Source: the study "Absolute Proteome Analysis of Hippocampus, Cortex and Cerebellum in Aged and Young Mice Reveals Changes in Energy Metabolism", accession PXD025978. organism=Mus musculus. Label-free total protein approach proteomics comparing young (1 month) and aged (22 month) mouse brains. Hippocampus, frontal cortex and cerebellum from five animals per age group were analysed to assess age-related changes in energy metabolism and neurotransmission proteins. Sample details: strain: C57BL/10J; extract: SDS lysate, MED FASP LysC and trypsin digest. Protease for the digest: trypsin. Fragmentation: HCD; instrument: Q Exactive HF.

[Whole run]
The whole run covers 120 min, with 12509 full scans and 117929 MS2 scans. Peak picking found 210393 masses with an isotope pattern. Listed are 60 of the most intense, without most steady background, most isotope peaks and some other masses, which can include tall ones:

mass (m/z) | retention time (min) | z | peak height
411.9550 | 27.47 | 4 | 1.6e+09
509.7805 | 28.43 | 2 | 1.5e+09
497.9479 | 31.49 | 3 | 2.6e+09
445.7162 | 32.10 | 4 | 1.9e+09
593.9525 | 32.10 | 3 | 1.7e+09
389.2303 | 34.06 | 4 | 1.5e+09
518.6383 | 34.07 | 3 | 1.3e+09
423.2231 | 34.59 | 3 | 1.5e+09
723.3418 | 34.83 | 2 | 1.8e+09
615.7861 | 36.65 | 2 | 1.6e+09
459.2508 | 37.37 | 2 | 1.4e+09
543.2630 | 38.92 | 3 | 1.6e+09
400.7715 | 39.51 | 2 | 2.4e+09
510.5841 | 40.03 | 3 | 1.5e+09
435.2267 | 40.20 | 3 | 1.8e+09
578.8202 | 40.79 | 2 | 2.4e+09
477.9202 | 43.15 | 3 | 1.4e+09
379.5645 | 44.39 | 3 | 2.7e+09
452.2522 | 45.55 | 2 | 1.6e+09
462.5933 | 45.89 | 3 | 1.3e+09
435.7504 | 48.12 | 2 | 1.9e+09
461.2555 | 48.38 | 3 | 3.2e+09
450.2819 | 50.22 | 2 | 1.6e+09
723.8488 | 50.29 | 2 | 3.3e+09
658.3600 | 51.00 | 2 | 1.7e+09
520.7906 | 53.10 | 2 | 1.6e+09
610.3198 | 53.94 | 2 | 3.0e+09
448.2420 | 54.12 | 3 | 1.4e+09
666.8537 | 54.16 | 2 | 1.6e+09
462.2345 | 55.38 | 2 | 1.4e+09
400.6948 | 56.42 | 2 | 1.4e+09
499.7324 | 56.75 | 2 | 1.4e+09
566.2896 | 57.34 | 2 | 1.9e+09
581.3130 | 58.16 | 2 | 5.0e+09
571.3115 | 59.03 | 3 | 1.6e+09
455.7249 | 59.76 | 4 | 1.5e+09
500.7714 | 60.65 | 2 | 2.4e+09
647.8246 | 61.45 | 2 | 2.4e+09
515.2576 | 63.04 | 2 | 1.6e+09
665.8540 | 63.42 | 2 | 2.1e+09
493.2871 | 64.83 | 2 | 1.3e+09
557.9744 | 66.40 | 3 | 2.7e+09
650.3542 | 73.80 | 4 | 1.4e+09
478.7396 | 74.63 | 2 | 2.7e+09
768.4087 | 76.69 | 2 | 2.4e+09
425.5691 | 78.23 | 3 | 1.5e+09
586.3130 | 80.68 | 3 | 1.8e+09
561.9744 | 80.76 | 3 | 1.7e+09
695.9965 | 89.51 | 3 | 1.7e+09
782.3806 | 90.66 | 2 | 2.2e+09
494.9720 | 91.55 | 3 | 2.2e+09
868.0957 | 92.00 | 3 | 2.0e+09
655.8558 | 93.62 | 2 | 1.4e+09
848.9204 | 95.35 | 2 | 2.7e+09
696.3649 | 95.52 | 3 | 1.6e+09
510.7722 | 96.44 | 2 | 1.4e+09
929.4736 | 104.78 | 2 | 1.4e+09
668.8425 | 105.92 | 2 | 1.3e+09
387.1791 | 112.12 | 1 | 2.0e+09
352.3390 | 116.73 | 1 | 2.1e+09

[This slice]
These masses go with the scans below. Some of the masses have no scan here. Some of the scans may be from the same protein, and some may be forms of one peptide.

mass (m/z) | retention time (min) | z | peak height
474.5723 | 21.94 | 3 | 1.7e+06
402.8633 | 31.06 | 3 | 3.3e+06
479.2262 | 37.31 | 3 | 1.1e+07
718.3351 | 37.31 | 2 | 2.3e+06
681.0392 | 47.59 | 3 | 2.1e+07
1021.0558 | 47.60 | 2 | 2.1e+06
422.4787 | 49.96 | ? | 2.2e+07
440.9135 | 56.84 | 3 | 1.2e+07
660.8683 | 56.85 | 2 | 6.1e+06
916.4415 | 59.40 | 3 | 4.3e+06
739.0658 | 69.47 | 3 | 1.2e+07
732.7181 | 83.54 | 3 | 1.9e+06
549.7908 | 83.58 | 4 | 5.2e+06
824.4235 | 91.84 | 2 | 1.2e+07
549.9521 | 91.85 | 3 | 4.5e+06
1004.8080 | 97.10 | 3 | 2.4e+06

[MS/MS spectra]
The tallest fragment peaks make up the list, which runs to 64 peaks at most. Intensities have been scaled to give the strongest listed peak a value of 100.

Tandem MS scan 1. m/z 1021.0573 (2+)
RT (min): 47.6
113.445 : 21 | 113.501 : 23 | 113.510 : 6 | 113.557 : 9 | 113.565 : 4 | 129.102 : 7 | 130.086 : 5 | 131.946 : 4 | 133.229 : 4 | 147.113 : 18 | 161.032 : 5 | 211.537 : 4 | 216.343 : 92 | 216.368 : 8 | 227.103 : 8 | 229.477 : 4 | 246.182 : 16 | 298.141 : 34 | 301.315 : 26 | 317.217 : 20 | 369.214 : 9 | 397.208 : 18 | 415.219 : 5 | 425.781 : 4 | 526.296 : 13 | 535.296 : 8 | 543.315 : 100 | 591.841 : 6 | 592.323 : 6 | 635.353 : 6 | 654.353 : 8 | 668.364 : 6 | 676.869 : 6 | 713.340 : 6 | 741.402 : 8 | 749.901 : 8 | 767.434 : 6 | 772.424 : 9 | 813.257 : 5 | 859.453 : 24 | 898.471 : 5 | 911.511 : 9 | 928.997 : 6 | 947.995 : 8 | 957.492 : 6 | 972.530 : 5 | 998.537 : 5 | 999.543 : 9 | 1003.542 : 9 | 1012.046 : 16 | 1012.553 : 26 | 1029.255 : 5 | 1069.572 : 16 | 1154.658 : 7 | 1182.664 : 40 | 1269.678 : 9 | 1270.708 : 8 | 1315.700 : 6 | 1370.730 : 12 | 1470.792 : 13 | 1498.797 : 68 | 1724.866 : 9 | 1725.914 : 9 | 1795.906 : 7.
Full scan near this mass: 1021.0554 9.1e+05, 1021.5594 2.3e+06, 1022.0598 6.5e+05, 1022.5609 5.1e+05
Identified fragments: y(1) = 147.113, y(2) = 246.182, y(3) = 317.217, y(5) = 543.315, y(7) = 772.424, y(8) = 859.453, y(9) = 972.530, y(13) = 1315.700, y(18)²⁺ = 928.997, b(9) = 911.511, b(10) = 998.537, b(11) = 1069.572, b(11)²⁺ = 535.296, b(12) = 1182.664, b(12)²⁺ = 591.841, b(13) = 1269.678, b(13)²⁺ = 635.353, b(14) = 1370.730, b(15) = 1498.797, b(15)²⁺ = 749.901, b(17) = 1724.866, b(18) = 1795.906, b(18)²⁺ = 898.471, b(19)²⁺ = 947.995, y(1)-H2O = 129.102, y(1)-NH3 = 130.086, y(5)-NH3 = 526.296, y(6)-NH3 = 654.353, b(14)-H2O²⁺ = 676.869, b(15)-NH3²⁺ = 741.402, a(12) = 1154.658, precursor-H2O²⁺ = 1012.046, precursor-NH3²⁺ = 1012.553, int. PE = 227.103, int. PEA = 298.141, int. PEAV = 397.208
Best match: AIGQRLSGQSAISTQPEAVK [99%]
Protein: Microtubule-actin cross-linking factor 1, isoforms 1/2/3/4 (Macf1, Q9QXZ0)

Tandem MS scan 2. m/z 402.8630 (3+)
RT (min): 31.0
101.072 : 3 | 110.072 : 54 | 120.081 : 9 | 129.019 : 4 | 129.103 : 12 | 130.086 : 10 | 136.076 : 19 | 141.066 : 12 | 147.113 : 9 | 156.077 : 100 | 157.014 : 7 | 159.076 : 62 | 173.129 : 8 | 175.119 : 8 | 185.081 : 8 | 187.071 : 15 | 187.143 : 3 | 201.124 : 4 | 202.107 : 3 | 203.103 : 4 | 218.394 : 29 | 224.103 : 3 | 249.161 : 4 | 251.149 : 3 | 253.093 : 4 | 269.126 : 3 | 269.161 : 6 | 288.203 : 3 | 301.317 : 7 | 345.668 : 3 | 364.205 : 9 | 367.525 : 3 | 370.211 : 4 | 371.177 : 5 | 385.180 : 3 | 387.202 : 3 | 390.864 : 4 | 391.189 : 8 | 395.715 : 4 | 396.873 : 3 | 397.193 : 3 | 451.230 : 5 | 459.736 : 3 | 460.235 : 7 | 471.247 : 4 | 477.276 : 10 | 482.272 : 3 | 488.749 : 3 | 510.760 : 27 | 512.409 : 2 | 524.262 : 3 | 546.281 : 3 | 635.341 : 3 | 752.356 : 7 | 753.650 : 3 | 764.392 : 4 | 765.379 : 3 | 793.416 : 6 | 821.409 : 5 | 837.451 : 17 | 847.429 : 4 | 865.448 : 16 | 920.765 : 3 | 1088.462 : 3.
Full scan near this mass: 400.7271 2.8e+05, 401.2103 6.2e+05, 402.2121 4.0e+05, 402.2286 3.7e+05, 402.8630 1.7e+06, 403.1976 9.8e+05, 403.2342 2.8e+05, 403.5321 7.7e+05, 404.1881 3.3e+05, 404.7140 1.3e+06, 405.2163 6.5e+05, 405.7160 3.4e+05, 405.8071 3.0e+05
Identified fragments: y(1) = 156.077, y(2) = 269.161, y(3) = 370.211, y(6)²⁺ = 395.715, y(7)²⁺ = 460.235, y(8)²⁺ = 510.760, y(9)²⁺ = 546.281, b(2) = 187.071, y(2)-H2O = 251.149, y(6)-NH3²⁺ = 387.202, y(7)-H2O²⁺ = 451.230, a(2) = 159.076, precursor-NH3³⁺ = 397.193, int. TT = 203.103, H immonium = 110.072, Y immonium = 136.076
Best match: DATERYTTLH [99%]
Protein: Microtubule-actin cross-linking factor 1, isoforms 1/2/3/4 (Macf1, Q9QXZ0)

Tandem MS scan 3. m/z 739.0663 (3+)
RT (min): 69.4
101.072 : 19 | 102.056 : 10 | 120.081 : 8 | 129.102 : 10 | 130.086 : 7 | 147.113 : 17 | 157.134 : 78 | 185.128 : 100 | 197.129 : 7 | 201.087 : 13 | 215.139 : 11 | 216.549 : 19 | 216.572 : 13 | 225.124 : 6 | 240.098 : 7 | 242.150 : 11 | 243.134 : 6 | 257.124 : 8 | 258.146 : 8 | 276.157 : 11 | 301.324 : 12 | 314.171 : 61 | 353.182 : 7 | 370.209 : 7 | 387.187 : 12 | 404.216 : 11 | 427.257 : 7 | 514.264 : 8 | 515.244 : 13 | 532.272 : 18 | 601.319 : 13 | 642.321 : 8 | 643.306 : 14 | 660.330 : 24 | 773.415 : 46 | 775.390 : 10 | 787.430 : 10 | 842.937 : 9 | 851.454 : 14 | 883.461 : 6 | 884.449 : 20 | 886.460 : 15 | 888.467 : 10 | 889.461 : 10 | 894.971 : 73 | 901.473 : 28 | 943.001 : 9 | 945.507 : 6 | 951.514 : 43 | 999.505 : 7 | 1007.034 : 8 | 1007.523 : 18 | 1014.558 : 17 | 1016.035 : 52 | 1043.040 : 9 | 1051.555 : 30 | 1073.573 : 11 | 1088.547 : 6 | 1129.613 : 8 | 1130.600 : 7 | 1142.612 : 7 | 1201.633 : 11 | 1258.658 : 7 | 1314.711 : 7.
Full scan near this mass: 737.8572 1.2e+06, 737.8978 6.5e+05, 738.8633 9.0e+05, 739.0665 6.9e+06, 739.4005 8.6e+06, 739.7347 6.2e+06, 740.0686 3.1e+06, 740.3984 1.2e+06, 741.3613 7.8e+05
Identified fragments: y(1) = 147.113, y(2) = 276.157, y(3) = 404.216, y(4) = 532.272, y(5) = 660.330, y(6) = 773.415, y(7) = 901.473, y(8) = 1014.558, y(9) = 1142.612, y(12)²⁺ = 787.430, y(13)²⁺ = 851.454, y(14)²⁺ = 894.971, y(15)²⁺ = 951.514, y(16)²⁺ = 1016.035, y(17)²⁺ = 1051.555, b(2) = 185.128, b(3) = 314.171, b(4) = 427.257, b(8) = 945.507, b(9) = 1073.573, b(10) = 1201.633, b(10)²⁺ = 601.319, b(11) = 1314.711, y(1)-H2O = 129.102, y(1)-NH3 = 130.086, y(2)-H2O = 258.146, y(3)-NH3 = 387.187, y(4)-H2O = 514.264, y(4)-NH3 = 515.244, y(5)-H2O = 642.321, y(5)-NH3 = 643.306, y(7)-H2O = 883.461, y(7)-NH3 = 884.449, y(13)-NH3²⁺ = 842.937, y(14)-NH3²⁺ = 886.460, y(15)-NH3²⁺ = 943.001, y(16)-H2O²⁺ = 1007.034, y(16)-NH3²⁺ = 1007.523, y(17)-NH3²⁺ = 1043.040, a(2) = 157.134, int. AE = 201.087, int. EL-CO = 215.139, int. EL-H2O = 225.124, int. QL = 242.150, int. EL = 243.134, int. QQ = 257.124, int. QQL = 370.209, Q immonium = 101.072, E immonium = 102.056, F immonium = 120.081
Best match: LAELSQRFQQLQLQQQEK [99%]
Protein: Microtubule-actin cross-linking factor 1, isoforms 1/2/3/4 (Macf1, Q9QXZ0)

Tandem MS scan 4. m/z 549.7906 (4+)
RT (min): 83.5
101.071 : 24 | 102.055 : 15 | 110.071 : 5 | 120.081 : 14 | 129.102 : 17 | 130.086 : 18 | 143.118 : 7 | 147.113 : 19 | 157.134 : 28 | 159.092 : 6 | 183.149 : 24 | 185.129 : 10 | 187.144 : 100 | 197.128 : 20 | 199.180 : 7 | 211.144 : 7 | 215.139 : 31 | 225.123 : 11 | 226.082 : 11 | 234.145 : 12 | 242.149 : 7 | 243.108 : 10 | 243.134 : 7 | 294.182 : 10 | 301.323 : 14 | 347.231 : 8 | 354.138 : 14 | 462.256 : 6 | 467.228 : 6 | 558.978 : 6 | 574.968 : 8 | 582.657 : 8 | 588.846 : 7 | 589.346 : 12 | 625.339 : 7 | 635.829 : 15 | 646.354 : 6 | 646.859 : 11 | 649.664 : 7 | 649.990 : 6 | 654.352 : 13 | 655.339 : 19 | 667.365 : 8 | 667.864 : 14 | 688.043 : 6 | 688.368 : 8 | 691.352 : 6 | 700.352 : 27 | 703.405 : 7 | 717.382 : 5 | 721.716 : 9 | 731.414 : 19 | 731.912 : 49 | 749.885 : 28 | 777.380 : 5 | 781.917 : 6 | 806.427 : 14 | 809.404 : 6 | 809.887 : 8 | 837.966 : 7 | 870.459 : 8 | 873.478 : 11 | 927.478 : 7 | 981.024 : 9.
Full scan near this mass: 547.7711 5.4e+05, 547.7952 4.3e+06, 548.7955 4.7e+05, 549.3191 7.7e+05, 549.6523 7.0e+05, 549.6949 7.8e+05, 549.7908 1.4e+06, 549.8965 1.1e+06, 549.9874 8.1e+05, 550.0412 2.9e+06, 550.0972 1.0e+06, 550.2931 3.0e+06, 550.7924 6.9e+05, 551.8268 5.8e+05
Identified fragments: y(1) = 147.113, y(2) = 234.145, y(3) = 347.231, y(4) = 462.256, y(6) = 777.380, y(10)²⁺ = 635.829, y(11)²⁺ = 700.352, y(12)²⁺ = 749.885, y(13)²⁺ = 806.427, y(14)²⁺ = 870.459, y(15)²⁺ = 927.478, b(2) = 215.139, y(1)-H2O = 129.102, y(1)-NH3 = 130.086, y(11)-H2O²⁺ = 691.352, b(2)-H2O = 197.128, a(2) = 187.144, int. EL-H2O = 225.123, int. LQ = 242.149, int. QN = 243.108, int. EL = 243.134, Q immonium = 101.071, E immonium = 102.055, H immonium = 110.071, W immonium = 159.092
Best match: TLQNQLVELRSHWEDLSK [99%]
Protein: Microtubule-actin cross-linking factor 1, isoforms 1/2/3/4 (Macf1, Q9QXZ0)

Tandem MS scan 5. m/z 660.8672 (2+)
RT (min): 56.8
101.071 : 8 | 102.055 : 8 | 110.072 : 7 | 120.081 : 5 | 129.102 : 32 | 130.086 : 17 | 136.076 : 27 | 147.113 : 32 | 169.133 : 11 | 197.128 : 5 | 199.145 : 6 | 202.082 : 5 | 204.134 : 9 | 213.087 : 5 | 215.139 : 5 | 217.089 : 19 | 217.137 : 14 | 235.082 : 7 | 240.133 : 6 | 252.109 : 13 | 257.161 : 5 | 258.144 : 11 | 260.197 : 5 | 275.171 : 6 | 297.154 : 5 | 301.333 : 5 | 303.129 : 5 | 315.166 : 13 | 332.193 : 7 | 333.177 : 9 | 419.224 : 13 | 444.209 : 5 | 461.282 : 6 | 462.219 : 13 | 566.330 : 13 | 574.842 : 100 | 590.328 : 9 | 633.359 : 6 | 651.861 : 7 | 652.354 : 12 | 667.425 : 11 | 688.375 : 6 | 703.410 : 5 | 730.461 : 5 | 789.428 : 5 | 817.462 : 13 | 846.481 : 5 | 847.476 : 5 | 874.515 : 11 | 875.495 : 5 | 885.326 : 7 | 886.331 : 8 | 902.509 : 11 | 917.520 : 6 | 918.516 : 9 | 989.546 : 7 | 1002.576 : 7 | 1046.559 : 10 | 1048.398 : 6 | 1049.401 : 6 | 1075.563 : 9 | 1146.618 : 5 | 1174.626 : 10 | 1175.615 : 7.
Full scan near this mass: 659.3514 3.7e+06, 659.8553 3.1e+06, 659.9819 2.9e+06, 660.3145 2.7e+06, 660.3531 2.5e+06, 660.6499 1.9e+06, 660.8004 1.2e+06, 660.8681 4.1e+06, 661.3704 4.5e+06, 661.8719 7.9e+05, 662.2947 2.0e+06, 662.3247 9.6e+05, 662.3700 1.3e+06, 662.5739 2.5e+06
Identified fragments: y(1) = 147.113, y(2) = 275.171, y(3) = 332.193, y(4) = 419.224, y(6) = 633.359, y(10)²⁺ = 574.842, b(6) = 688.375, b(7) = 789.428, b(8) = 902.509, b(9) = 989.546, b(10) = 1046.559, b(11) = 1174.626, y(1)-H2O = 129.102, y(1)-NH3 = 130.086, y(2)-H2O = 257.161, y(3)-NH3 = 315.166, y(10)-NH3²⁺ = 566.330, a(3) = 258.144, a(8) = 874.515, precursor-H2O²⁺ = 651.861, precursor-NH3²⁺ = 652.354, int. TI-H2O = 197.128, int. TI = 215.139, Q immonium = 101.071, F immonium = 120.081
Best match: GDLRFVTISGQK [99%]
Protein: Microtubule-actin cross-linking factor 1, isoforms 1/2/3/4 (Macf1, Q9QXZ0)
Probable second peptide in the scan: NHPDYEEYINLEGTRK, 3+, precursor 659.98. Ions: b(2) = 252.109, y(4) = 461.282, y(5) = 590.328, y(6) = 703.410, b(8) = 1048.398

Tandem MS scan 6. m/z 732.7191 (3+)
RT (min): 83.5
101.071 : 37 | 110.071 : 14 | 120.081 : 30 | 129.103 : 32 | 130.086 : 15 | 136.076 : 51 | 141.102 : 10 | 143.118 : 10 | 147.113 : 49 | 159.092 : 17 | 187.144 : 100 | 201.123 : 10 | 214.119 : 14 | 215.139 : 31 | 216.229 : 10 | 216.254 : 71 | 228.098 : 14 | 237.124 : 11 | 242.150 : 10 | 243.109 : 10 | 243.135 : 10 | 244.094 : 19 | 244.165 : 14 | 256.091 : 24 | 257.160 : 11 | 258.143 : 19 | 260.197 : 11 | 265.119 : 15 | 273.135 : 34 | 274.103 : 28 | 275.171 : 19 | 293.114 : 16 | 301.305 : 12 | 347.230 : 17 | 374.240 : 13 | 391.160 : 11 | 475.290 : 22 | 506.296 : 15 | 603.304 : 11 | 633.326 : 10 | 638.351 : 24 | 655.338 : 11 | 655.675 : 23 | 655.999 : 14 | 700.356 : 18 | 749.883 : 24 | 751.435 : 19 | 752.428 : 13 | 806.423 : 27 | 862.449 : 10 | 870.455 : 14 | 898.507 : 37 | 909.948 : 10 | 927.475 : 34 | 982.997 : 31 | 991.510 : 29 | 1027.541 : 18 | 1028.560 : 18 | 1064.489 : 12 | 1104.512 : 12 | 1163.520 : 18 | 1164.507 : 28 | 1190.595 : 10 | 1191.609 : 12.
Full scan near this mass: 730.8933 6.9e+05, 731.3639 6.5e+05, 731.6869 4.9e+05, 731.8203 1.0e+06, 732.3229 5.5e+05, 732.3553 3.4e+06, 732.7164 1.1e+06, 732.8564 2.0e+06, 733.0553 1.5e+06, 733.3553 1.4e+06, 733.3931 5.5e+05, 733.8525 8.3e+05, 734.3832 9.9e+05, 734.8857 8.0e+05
Same neutral mass as scan 4, in a different charge state and at about the same time. Recurring here: scan 4's b(2), y(1), y(3), y(11)²⁺, y(12)²⁺, y(13)²⁺, y(14)²⁺ and y(15)²⁺.
Identified fragments: y(1) = 147.113, y(3) = 347.230, y(11)²⁺ = 700.356, y(12)²⁺ = 749.883, y(13)²⁺ = 806.423, y(14)²⁺ = 870.455, y(15)²⁺ = 927.475, y(16)²⁺ = 991.510, b(2) = 215.139, y(1)-H2O = 129.103, y(1)-NH3 = 130.086, y(16)-NH3²⁺ = 982.997, a(2) = 187.144, Q immonium = 101.071, H immonium = 110.071, W immonium = 159.092
Best match: TLQNQLVELRSHWEDLSK [90%]
Protein: Microtubule-actin cross-linking factor 1, isoforms 1/2/3/4 (Macf1, Q9QXZ0)

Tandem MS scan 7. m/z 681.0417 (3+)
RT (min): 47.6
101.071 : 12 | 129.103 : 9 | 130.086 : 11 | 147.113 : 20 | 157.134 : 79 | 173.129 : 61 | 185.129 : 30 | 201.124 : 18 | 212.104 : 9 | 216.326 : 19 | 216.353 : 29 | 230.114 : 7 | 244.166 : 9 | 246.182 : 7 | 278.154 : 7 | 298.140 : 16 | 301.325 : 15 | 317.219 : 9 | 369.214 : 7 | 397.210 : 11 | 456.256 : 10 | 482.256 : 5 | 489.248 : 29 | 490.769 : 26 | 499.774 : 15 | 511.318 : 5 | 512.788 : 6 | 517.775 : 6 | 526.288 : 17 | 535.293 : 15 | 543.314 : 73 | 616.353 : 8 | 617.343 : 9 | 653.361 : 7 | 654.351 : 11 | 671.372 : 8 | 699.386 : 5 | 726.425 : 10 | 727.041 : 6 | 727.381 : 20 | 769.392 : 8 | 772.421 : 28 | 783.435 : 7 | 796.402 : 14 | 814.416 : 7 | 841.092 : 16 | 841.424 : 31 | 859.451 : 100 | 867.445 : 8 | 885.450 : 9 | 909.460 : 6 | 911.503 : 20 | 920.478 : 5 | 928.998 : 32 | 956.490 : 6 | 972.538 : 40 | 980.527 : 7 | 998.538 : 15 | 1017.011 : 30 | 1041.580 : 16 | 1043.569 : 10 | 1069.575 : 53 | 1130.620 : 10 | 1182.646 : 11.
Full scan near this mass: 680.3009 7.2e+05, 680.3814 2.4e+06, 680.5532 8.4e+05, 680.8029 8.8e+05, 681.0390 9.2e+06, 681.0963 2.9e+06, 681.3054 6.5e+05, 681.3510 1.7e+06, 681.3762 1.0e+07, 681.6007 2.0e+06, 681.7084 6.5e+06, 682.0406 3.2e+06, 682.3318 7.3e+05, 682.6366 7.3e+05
Same neutral mass as scan 1, in a different charge state and at about the same time. Shared peaks include scan 1's y(1), y(2), y(3), y(5), y(7), y(8), y(9) and y(18)²⁺.
Identified fragments: y(1) = 147.113, y(2) = 246.182, y(3) = 317.219, y(5) = 543.314, y(6) = 671.372, y(7) = 772.421, y(8) = 859.451, y(9) = 972.538, y(10) = 1043.569, y(18)²⁺ = 928.998, b(2) = 185.129, b(7) = 726.425, b(9) = 911.503, b(9)²⁺ = 456.256, b(10) = 998.538, b(10)²⁺ = 499.774, b(11) = 1069.575, b(11)²⁺ = 535.293, y(1)-H2O = 129.103, y(1)-NH3 = 130.086, y(5)-NH3 = 526.288, y(6)-H2O = 653.361, y(6)-NH3 = 654.351, y(18)-NH3²⁺ = 920.478, b(10)-H2O = 980.527, b(10)-H2O²⁺ = 490.769, a(2) = 157.134, a(11) = 1041.580, int. LS-CO = 173.129, int. LS = 201.124, int. TQ-H2O = 212.104, int. TQ = 230.114, int. PEA = 298.140, int. PEAV = 397.210, Q immonium = 101.071
Best match: AIGQRLSGQSAISTQPEAVK [99%]
Protein: Microtubule-actin cross-linking factor 1, isoforms 1/2/3/4 (Macf1, Q9QXZ0)

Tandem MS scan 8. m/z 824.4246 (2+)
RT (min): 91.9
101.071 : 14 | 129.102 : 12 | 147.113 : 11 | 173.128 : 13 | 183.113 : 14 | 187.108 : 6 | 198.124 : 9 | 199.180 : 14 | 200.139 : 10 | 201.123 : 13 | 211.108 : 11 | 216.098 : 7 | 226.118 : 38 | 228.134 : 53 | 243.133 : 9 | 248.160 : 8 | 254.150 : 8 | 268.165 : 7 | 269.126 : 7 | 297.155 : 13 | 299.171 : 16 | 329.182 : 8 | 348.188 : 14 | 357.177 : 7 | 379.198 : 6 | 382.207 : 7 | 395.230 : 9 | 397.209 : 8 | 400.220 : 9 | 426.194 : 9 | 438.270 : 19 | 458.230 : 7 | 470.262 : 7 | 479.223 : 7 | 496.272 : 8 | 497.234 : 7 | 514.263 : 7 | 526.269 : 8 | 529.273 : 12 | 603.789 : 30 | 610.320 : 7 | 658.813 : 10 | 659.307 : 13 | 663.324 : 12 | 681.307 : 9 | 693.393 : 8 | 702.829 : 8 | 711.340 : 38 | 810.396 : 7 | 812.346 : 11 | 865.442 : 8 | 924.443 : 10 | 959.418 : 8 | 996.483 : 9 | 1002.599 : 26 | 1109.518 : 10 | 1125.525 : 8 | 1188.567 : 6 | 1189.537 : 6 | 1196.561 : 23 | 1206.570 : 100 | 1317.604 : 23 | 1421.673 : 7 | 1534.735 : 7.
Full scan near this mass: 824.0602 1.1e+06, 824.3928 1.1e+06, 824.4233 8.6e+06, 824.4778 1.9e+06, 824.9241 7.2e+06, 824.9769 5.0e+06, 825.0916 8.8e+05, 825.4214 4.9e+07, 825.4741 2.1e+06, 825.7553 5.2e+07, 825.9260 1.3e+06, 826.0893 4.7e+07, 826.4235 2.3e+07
Identified fragments: y(1) = 147.113, y(3) = 348.188, y(7) = 865.442, y(8) = 996.483, y(9) = 1125.525, y(10) = 1196.561, y(12) = 1421.673, y(12)²⁺ = 711.340, y(1)-H2O = 129.102, y(12)-NH3²⁺ = 702.829, a(2) = 199.180, Q immonium = 101.071
Best match: LLPQAEMFEQLSNK [99%]
Protein: Microtubule-actin cross-linking factor 1, isoforms 1/2/3/4 (Macf1, Q9QXZ0)

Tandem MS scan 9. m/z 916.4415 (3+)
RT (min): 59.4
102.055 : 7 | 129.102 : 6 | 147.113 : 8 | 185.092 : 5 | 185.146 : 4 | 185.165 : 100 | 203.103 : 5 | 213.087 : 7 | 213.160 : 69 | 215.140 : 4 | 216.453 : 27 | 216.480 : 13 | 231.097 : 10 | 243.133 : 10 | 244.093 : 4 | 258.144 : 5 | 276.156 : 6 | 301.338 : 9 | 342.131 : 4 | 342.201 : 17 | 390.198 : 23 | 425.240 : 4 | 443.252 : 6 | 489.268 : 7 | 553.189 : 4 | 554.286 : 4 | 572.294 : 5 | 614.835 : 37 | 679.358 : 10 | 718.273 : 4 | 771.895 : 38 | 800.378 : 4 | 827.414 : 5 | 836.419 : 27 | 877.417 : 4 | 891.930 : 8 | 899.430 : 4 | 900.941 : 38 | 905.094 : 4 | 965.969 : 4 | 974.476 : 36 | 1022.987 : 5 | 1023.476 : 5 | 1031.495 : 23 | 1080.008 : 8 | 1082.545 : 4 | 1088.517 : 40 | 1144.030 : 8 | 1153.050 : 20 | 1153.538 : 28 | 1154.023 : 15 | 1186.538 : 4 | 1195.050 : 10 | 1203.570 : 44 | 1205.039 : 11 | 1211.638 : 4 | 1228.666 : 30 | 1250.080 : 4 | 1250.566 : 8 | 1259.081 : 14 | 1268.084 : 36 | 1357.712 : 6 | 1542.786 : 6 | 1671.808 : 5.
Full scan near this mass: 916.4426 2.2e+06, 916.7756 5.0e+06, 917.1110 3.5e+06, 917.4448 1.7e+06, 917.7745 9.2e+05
Identified fragments: y(1) = 147.113, y(2) = 276.156, y(3) = 390.198, y(4) = 489.268, y(11) = 1228.666, y(11)²⁺ = 614.835, y(12) = 1357.712, y(12)²⁺ = 679.358, y(14) = 1542.786, y(14)²⁺ = 771.895, y(15)²⁺ = 836.419, y(16)²⁺ = 900.941, y(17)²⁺ = 974.476, y(18)²⁺ = 1031.495, y(19)²⁺ = 1088.517, y(21)²⁺ = 1203.570, y(22)²⁺ = 1268.084, b(2) = 213.160, b(3) = 342.201, b(4) = 443.252, b(5) = 572.294, b(7) = 800.378, y(1)-H2O = 129.102, y(2)-H2O = 258.144, y(11)-NH3 = 1211.638, y(15)-H2O²⁺ = 827.414, y(16)-H2O²⁺ = 891.930, y(17)-NH3²⁺ = 965.969, y(18)-NH3²⁺ = 1022.987, y(19)-NH3²⁺ = 1080.008, y(20)-H2O²⁺ = 1144.030, y(21)-NH3²⁺ = 1195.050, y(22)-H2O²⁺ = 1259.081, b(4)-H2O = 425.240, b(5)-H2O = 554.286, a(2) = 185.165, int. PS = 185.092, int. ET-CO = 203.103, int. ET-H2O = 213.087, int. LE-CO = 215.140, int. ET = 231.097, int. LE = 243.133, int. EN = 244.093, E immonium = 102.055
Best match: VLETENNFEEGQEPSATRNLVNEK [99%]
Protein: Microtubule-actin cross-linking factor 1, isoforms 1/2/3/4 (Macf1, Q9QXZ0)

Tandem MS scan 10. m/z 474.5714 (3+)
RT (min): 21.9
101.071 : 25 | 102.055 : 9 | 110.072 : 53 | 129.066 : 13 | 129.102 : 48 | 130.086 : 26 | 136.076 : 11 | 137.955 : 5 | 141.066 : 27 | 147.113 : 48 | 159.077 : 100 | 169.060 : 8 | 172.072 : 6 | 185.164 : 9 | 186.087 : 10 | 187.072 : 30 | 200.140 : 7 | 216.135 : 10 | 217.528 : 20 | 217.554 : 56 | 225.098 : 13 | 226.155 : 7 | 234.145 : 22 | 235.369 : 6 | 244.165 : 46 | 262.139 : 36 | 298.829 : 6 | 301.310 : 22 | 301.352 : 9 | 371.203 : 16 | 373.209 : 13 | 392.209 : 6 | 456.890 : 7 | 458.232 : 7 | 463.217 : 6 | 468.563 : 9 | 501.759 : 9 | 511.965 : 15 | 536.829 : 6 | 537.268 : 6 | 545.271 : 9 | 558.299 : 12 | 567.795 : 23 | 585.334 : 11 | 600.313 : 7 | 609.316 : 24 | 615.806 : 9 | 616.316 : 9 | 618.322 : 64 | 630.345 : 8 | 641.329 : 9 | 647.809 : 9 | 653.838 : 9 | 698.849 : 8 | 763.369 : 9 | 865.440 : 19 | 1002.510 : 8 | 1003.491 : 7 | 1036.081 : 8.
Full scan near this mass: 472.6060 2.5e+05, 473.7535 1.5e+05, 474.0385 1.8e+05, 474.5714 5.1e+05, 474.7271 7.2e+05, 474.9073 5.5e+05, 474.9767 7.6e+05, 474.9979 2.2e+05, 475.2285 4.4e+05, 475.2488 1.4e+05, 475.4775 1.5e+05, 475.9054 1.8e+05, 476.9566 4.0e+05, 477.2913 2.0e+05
Compared with scan 2, the neutral mass is about 215.13 Da heavier. Recurring here: that scan's b(2). Moved by the same mass, divided by the ion's charge: that scan's y(1) to 371.203 (y(3) here), y(3) to 585.334 (y(5) here), y(7)²⁺ to 567.795 (y(9)²⁺ here), y(8)²⁺ to 618.322 (y(10)²⁺ here), y(9)²⁺ to 653.838 (y(11)²⁺ here).
Identified fragments: y(1) = 147.113, y(2) = 234.145, y(3) = 371.203, y(5) = 585.334, y(9)²⁺ = 567.795, y(10)²⁺ = 618.322, y(11)²⁺ = 653.838, b(2) = 187.072, y(1)-H2O = 129.102, y(1)-NH3 = 130.086, y(2)-H2O = 216.135, y(10)-H2O²⁺ = 609.316, b(2)-H2O = 169.060, a(2) = 159.077, precursor-H2O³⁺ = 468.563, int. HS = 225.098, int. ATER = 458.232, E immonium = 102.055, H immonium = 110.072, Y immonium = 136.076
Best match: DATERYTTLHSK [98%]
Protein: Microtubule-actin cross-linking factor 1, isoforms 1/2/3/4 (Macf1, Q9QXZ0)

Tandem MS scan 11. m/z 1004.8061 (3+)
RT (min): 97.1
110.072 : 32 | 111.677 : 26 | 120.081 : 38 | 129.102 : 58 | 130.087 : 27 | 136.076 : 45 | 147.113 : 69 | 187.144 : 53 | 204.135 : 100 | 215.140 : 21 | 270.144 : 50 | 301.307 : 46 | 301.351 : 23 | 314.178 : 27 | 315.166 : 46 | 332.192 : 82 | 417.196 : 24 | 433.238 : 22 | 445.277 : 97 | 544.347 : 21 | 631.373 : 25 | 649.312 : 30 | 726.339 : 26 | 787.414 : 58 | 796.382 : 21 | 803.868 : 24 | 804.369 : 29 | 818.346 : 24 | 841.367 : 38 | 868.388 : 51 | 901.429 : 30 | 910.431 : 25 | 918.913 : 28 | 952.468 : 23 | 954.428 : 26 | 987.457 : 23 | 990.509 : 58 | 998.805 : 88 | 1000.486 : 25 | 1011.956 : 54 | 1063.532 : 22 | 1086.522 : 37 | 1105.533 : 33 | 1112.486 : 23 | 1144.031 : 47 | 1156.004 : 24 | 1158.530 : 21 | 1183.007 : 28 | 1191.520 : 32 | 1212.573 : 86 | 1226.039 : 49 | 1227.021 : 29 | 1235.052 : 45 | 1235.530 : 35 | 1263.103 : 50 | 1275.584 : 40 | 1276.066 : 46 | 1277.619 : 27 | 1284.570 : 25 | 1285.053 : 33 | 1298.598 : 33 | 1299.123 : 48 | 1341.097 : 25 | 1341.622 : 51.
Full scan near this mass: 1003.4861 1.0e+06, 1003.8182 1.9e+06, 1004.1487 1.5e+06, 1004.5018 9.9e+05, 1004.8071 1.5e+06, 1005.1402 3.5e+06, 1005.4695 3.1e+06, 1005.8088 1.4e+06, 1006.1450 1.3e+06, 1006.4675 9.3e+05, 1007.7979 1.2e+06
Identified fragments: y(1) = 147.113, y(2) = 204.135, y(3) = 332.192, y(4) = 445.277, y(5) = 544.347, y(6) = 631.373, y(10) = 990.509, y(11) = 1105.533, y(13) = 1277.619, y(20)²⁺ = 1086.522, y(21)²⁺ = 1144.031, y(22)²⁺ = 1212.573, y(23)²⁺ = 1263.103, y(24)²⁺ = 1298.598, b(4) = 417.196, b(7) = 726.339, b(8) = 841.367, b(14)²⁺ = 803.868, b(15)²⁺ = 868.388, b(16)²⁺ = 918.913, b(17)²⁺ = 954.428, b(18)²⁺ = 1011.956, b(20)²⁺ = 1112.486, b(21)²⁺ = 1156.004, b(22)²⁺ = 1191.520, b(23)²⁺ = 1235.052, b(24)²⁺ = 1284.570, b(25)²⁺ = 1341.097, y(1)-H2O = 129.102, y(1)-NH3 = 130.087, y(3)-NH3 = 315.166, b(3)-H2O = 270.144, b(22)-NH3²⁺ = 1183.007, b(23)-H2O²⁺ = 1226.039, b(24)-H2O²⁺ = 1275.584, b(24)-NH3²⁺ = 1276.066, precursor-H2O³⁺ = 998.805, H immonium = 110.072, F immonium = 120.081, b(14)²⁺ isotope = 804.369
Best match: SSLEATHDMVTRFMETADSNSASVLQGK [99%]
Protein: Microtubule-actin cross-linking factor 1, isoforms 1/2/3/4 (Macf1, Q9QXZ0)

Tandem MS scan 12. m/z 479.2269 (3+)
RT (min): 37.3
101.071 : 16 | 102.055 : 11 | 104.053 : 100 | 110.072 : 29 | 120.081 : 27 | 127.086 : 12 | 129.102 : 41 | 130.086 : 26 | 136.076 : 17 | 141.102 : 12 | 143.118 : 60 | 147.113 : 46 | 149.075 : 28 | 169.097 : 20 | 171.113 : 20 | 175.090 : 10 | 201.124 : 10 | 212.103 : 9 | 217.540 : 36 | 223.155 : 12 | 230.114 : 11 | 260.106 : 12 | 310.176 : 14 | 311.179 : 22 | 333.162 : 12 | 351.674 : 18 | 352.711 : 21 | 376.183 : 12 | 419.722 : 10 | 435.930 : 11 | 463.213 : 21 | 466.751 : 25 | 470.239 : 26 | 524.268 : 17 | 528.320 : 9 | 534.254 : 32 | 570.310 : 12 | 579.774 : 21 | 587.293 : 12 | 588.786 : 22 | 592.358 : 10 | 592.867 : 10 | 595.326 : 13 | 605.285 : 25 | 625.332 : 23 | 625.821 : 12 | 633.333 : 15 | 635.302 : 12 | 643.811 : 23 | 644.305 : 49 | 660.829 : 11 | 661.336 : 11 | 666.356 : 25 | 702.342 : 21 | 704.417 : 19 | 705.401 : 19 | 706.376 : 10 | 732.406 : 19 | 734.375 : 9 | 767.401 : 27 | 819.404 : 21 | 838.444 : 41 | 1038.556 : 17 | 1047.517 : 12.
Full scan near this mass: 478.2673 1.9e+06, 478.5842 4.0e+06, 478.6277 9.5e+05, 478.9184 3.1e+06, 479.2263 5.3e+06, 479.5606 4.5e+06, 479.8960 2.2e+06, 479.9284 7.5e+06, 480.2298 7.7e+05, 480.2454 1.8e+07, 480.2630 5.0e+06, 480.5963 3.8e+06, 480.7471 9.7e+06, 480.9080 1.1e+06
Identified fragments: y(1) = 147.113, y(6) = 819.404, y(7)²⁺ = 466.751, y(8) = 1047.517, y(8)²⁺ = 524.268, y(9)²⁺ = 588.786, b(2) = 260.106, y(1)-H2O = 129.102, y(1)-NH3 = 130.086, y(9)-H2O²⁺ = 579.774, y(10)-H2O²⁺ = 643.811, y(10)-NH3²⁺ = 644.305, Q immonium = 101.071, E immonium = 102.055, M immonium = 104.053
Best match: MQEDLNSRWEK [99%]
Protein: Microtubule-actin cross-linking factor 1, isoforms 1/2/3/4 (Macf1, Q9QXZ0)
Probable second peptide in the scan: LFERSVPAASGGDK, 3+, precursor 478.59. Ions: y(4) = 376.183, y(5) = 463.213, y(6) = 534.254, y(7) = 605.285, b(5) = 633.333, y(8) = 702.342, b(6) = 732.406

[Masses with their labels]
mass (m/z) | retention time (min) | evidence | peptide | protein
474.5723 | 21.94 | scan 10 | DATERYTTLHSK | Macf1
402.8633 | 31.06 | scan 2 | DATERYTTLH | Macf1
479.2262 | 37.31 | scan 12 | MQEDLNSRWEK | Macf1
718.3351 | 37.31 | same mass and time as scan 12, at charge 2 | MQEDLNSRWEK | Macf1
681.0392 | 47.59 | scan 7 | AIGQRLSGQSAISTQPEAVK | Macf1
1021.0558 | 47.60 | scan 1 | AIGQRLSGQSAISTQPEAVK | Macf1
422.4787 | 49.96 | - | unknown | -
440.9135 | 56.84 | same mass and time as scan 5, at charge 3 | GDLRFVTISGQK | Macf1
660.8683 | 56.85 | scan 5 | GDLRFVTISGQK | Macf1
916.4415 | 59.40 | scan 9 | VLETENNFEEGQEPSATRNLVNEK | Macf1
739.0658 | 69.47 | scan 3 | LAELSQRFQQLQLQQQEK | Macf1
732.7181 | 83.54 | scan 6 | TLQNQLVELRSHWEDLSK | Macf1
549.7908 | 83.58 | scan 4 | TLQNQLVELRSHWEDLSK | Macf1
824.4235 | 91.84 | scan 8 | LLPQAEMFEQLSNK | Macf1
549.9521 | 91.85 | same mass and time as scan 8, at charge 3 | LLPQAEMFEQLSNK | Macf1
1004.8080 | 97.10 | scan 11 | SSLEATHDMVTRFMETADSNSASVLQGK | Macf1

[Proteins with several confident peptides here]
- Scans 1, 2, 3, 4, 5, 6, 7, 8, 9, 10, 11 and 12: 10 peptides of Microtubule-actin cross-linking factor 1, isoforms 1/2/3/4 (Macf1, Q9QXZ0). These scans cover residues 3899-3934, 3937-3948, 4129-4174, 4181-4194, 4512-4522, 4665-4684 and 4836-4853 of its 7354 residues.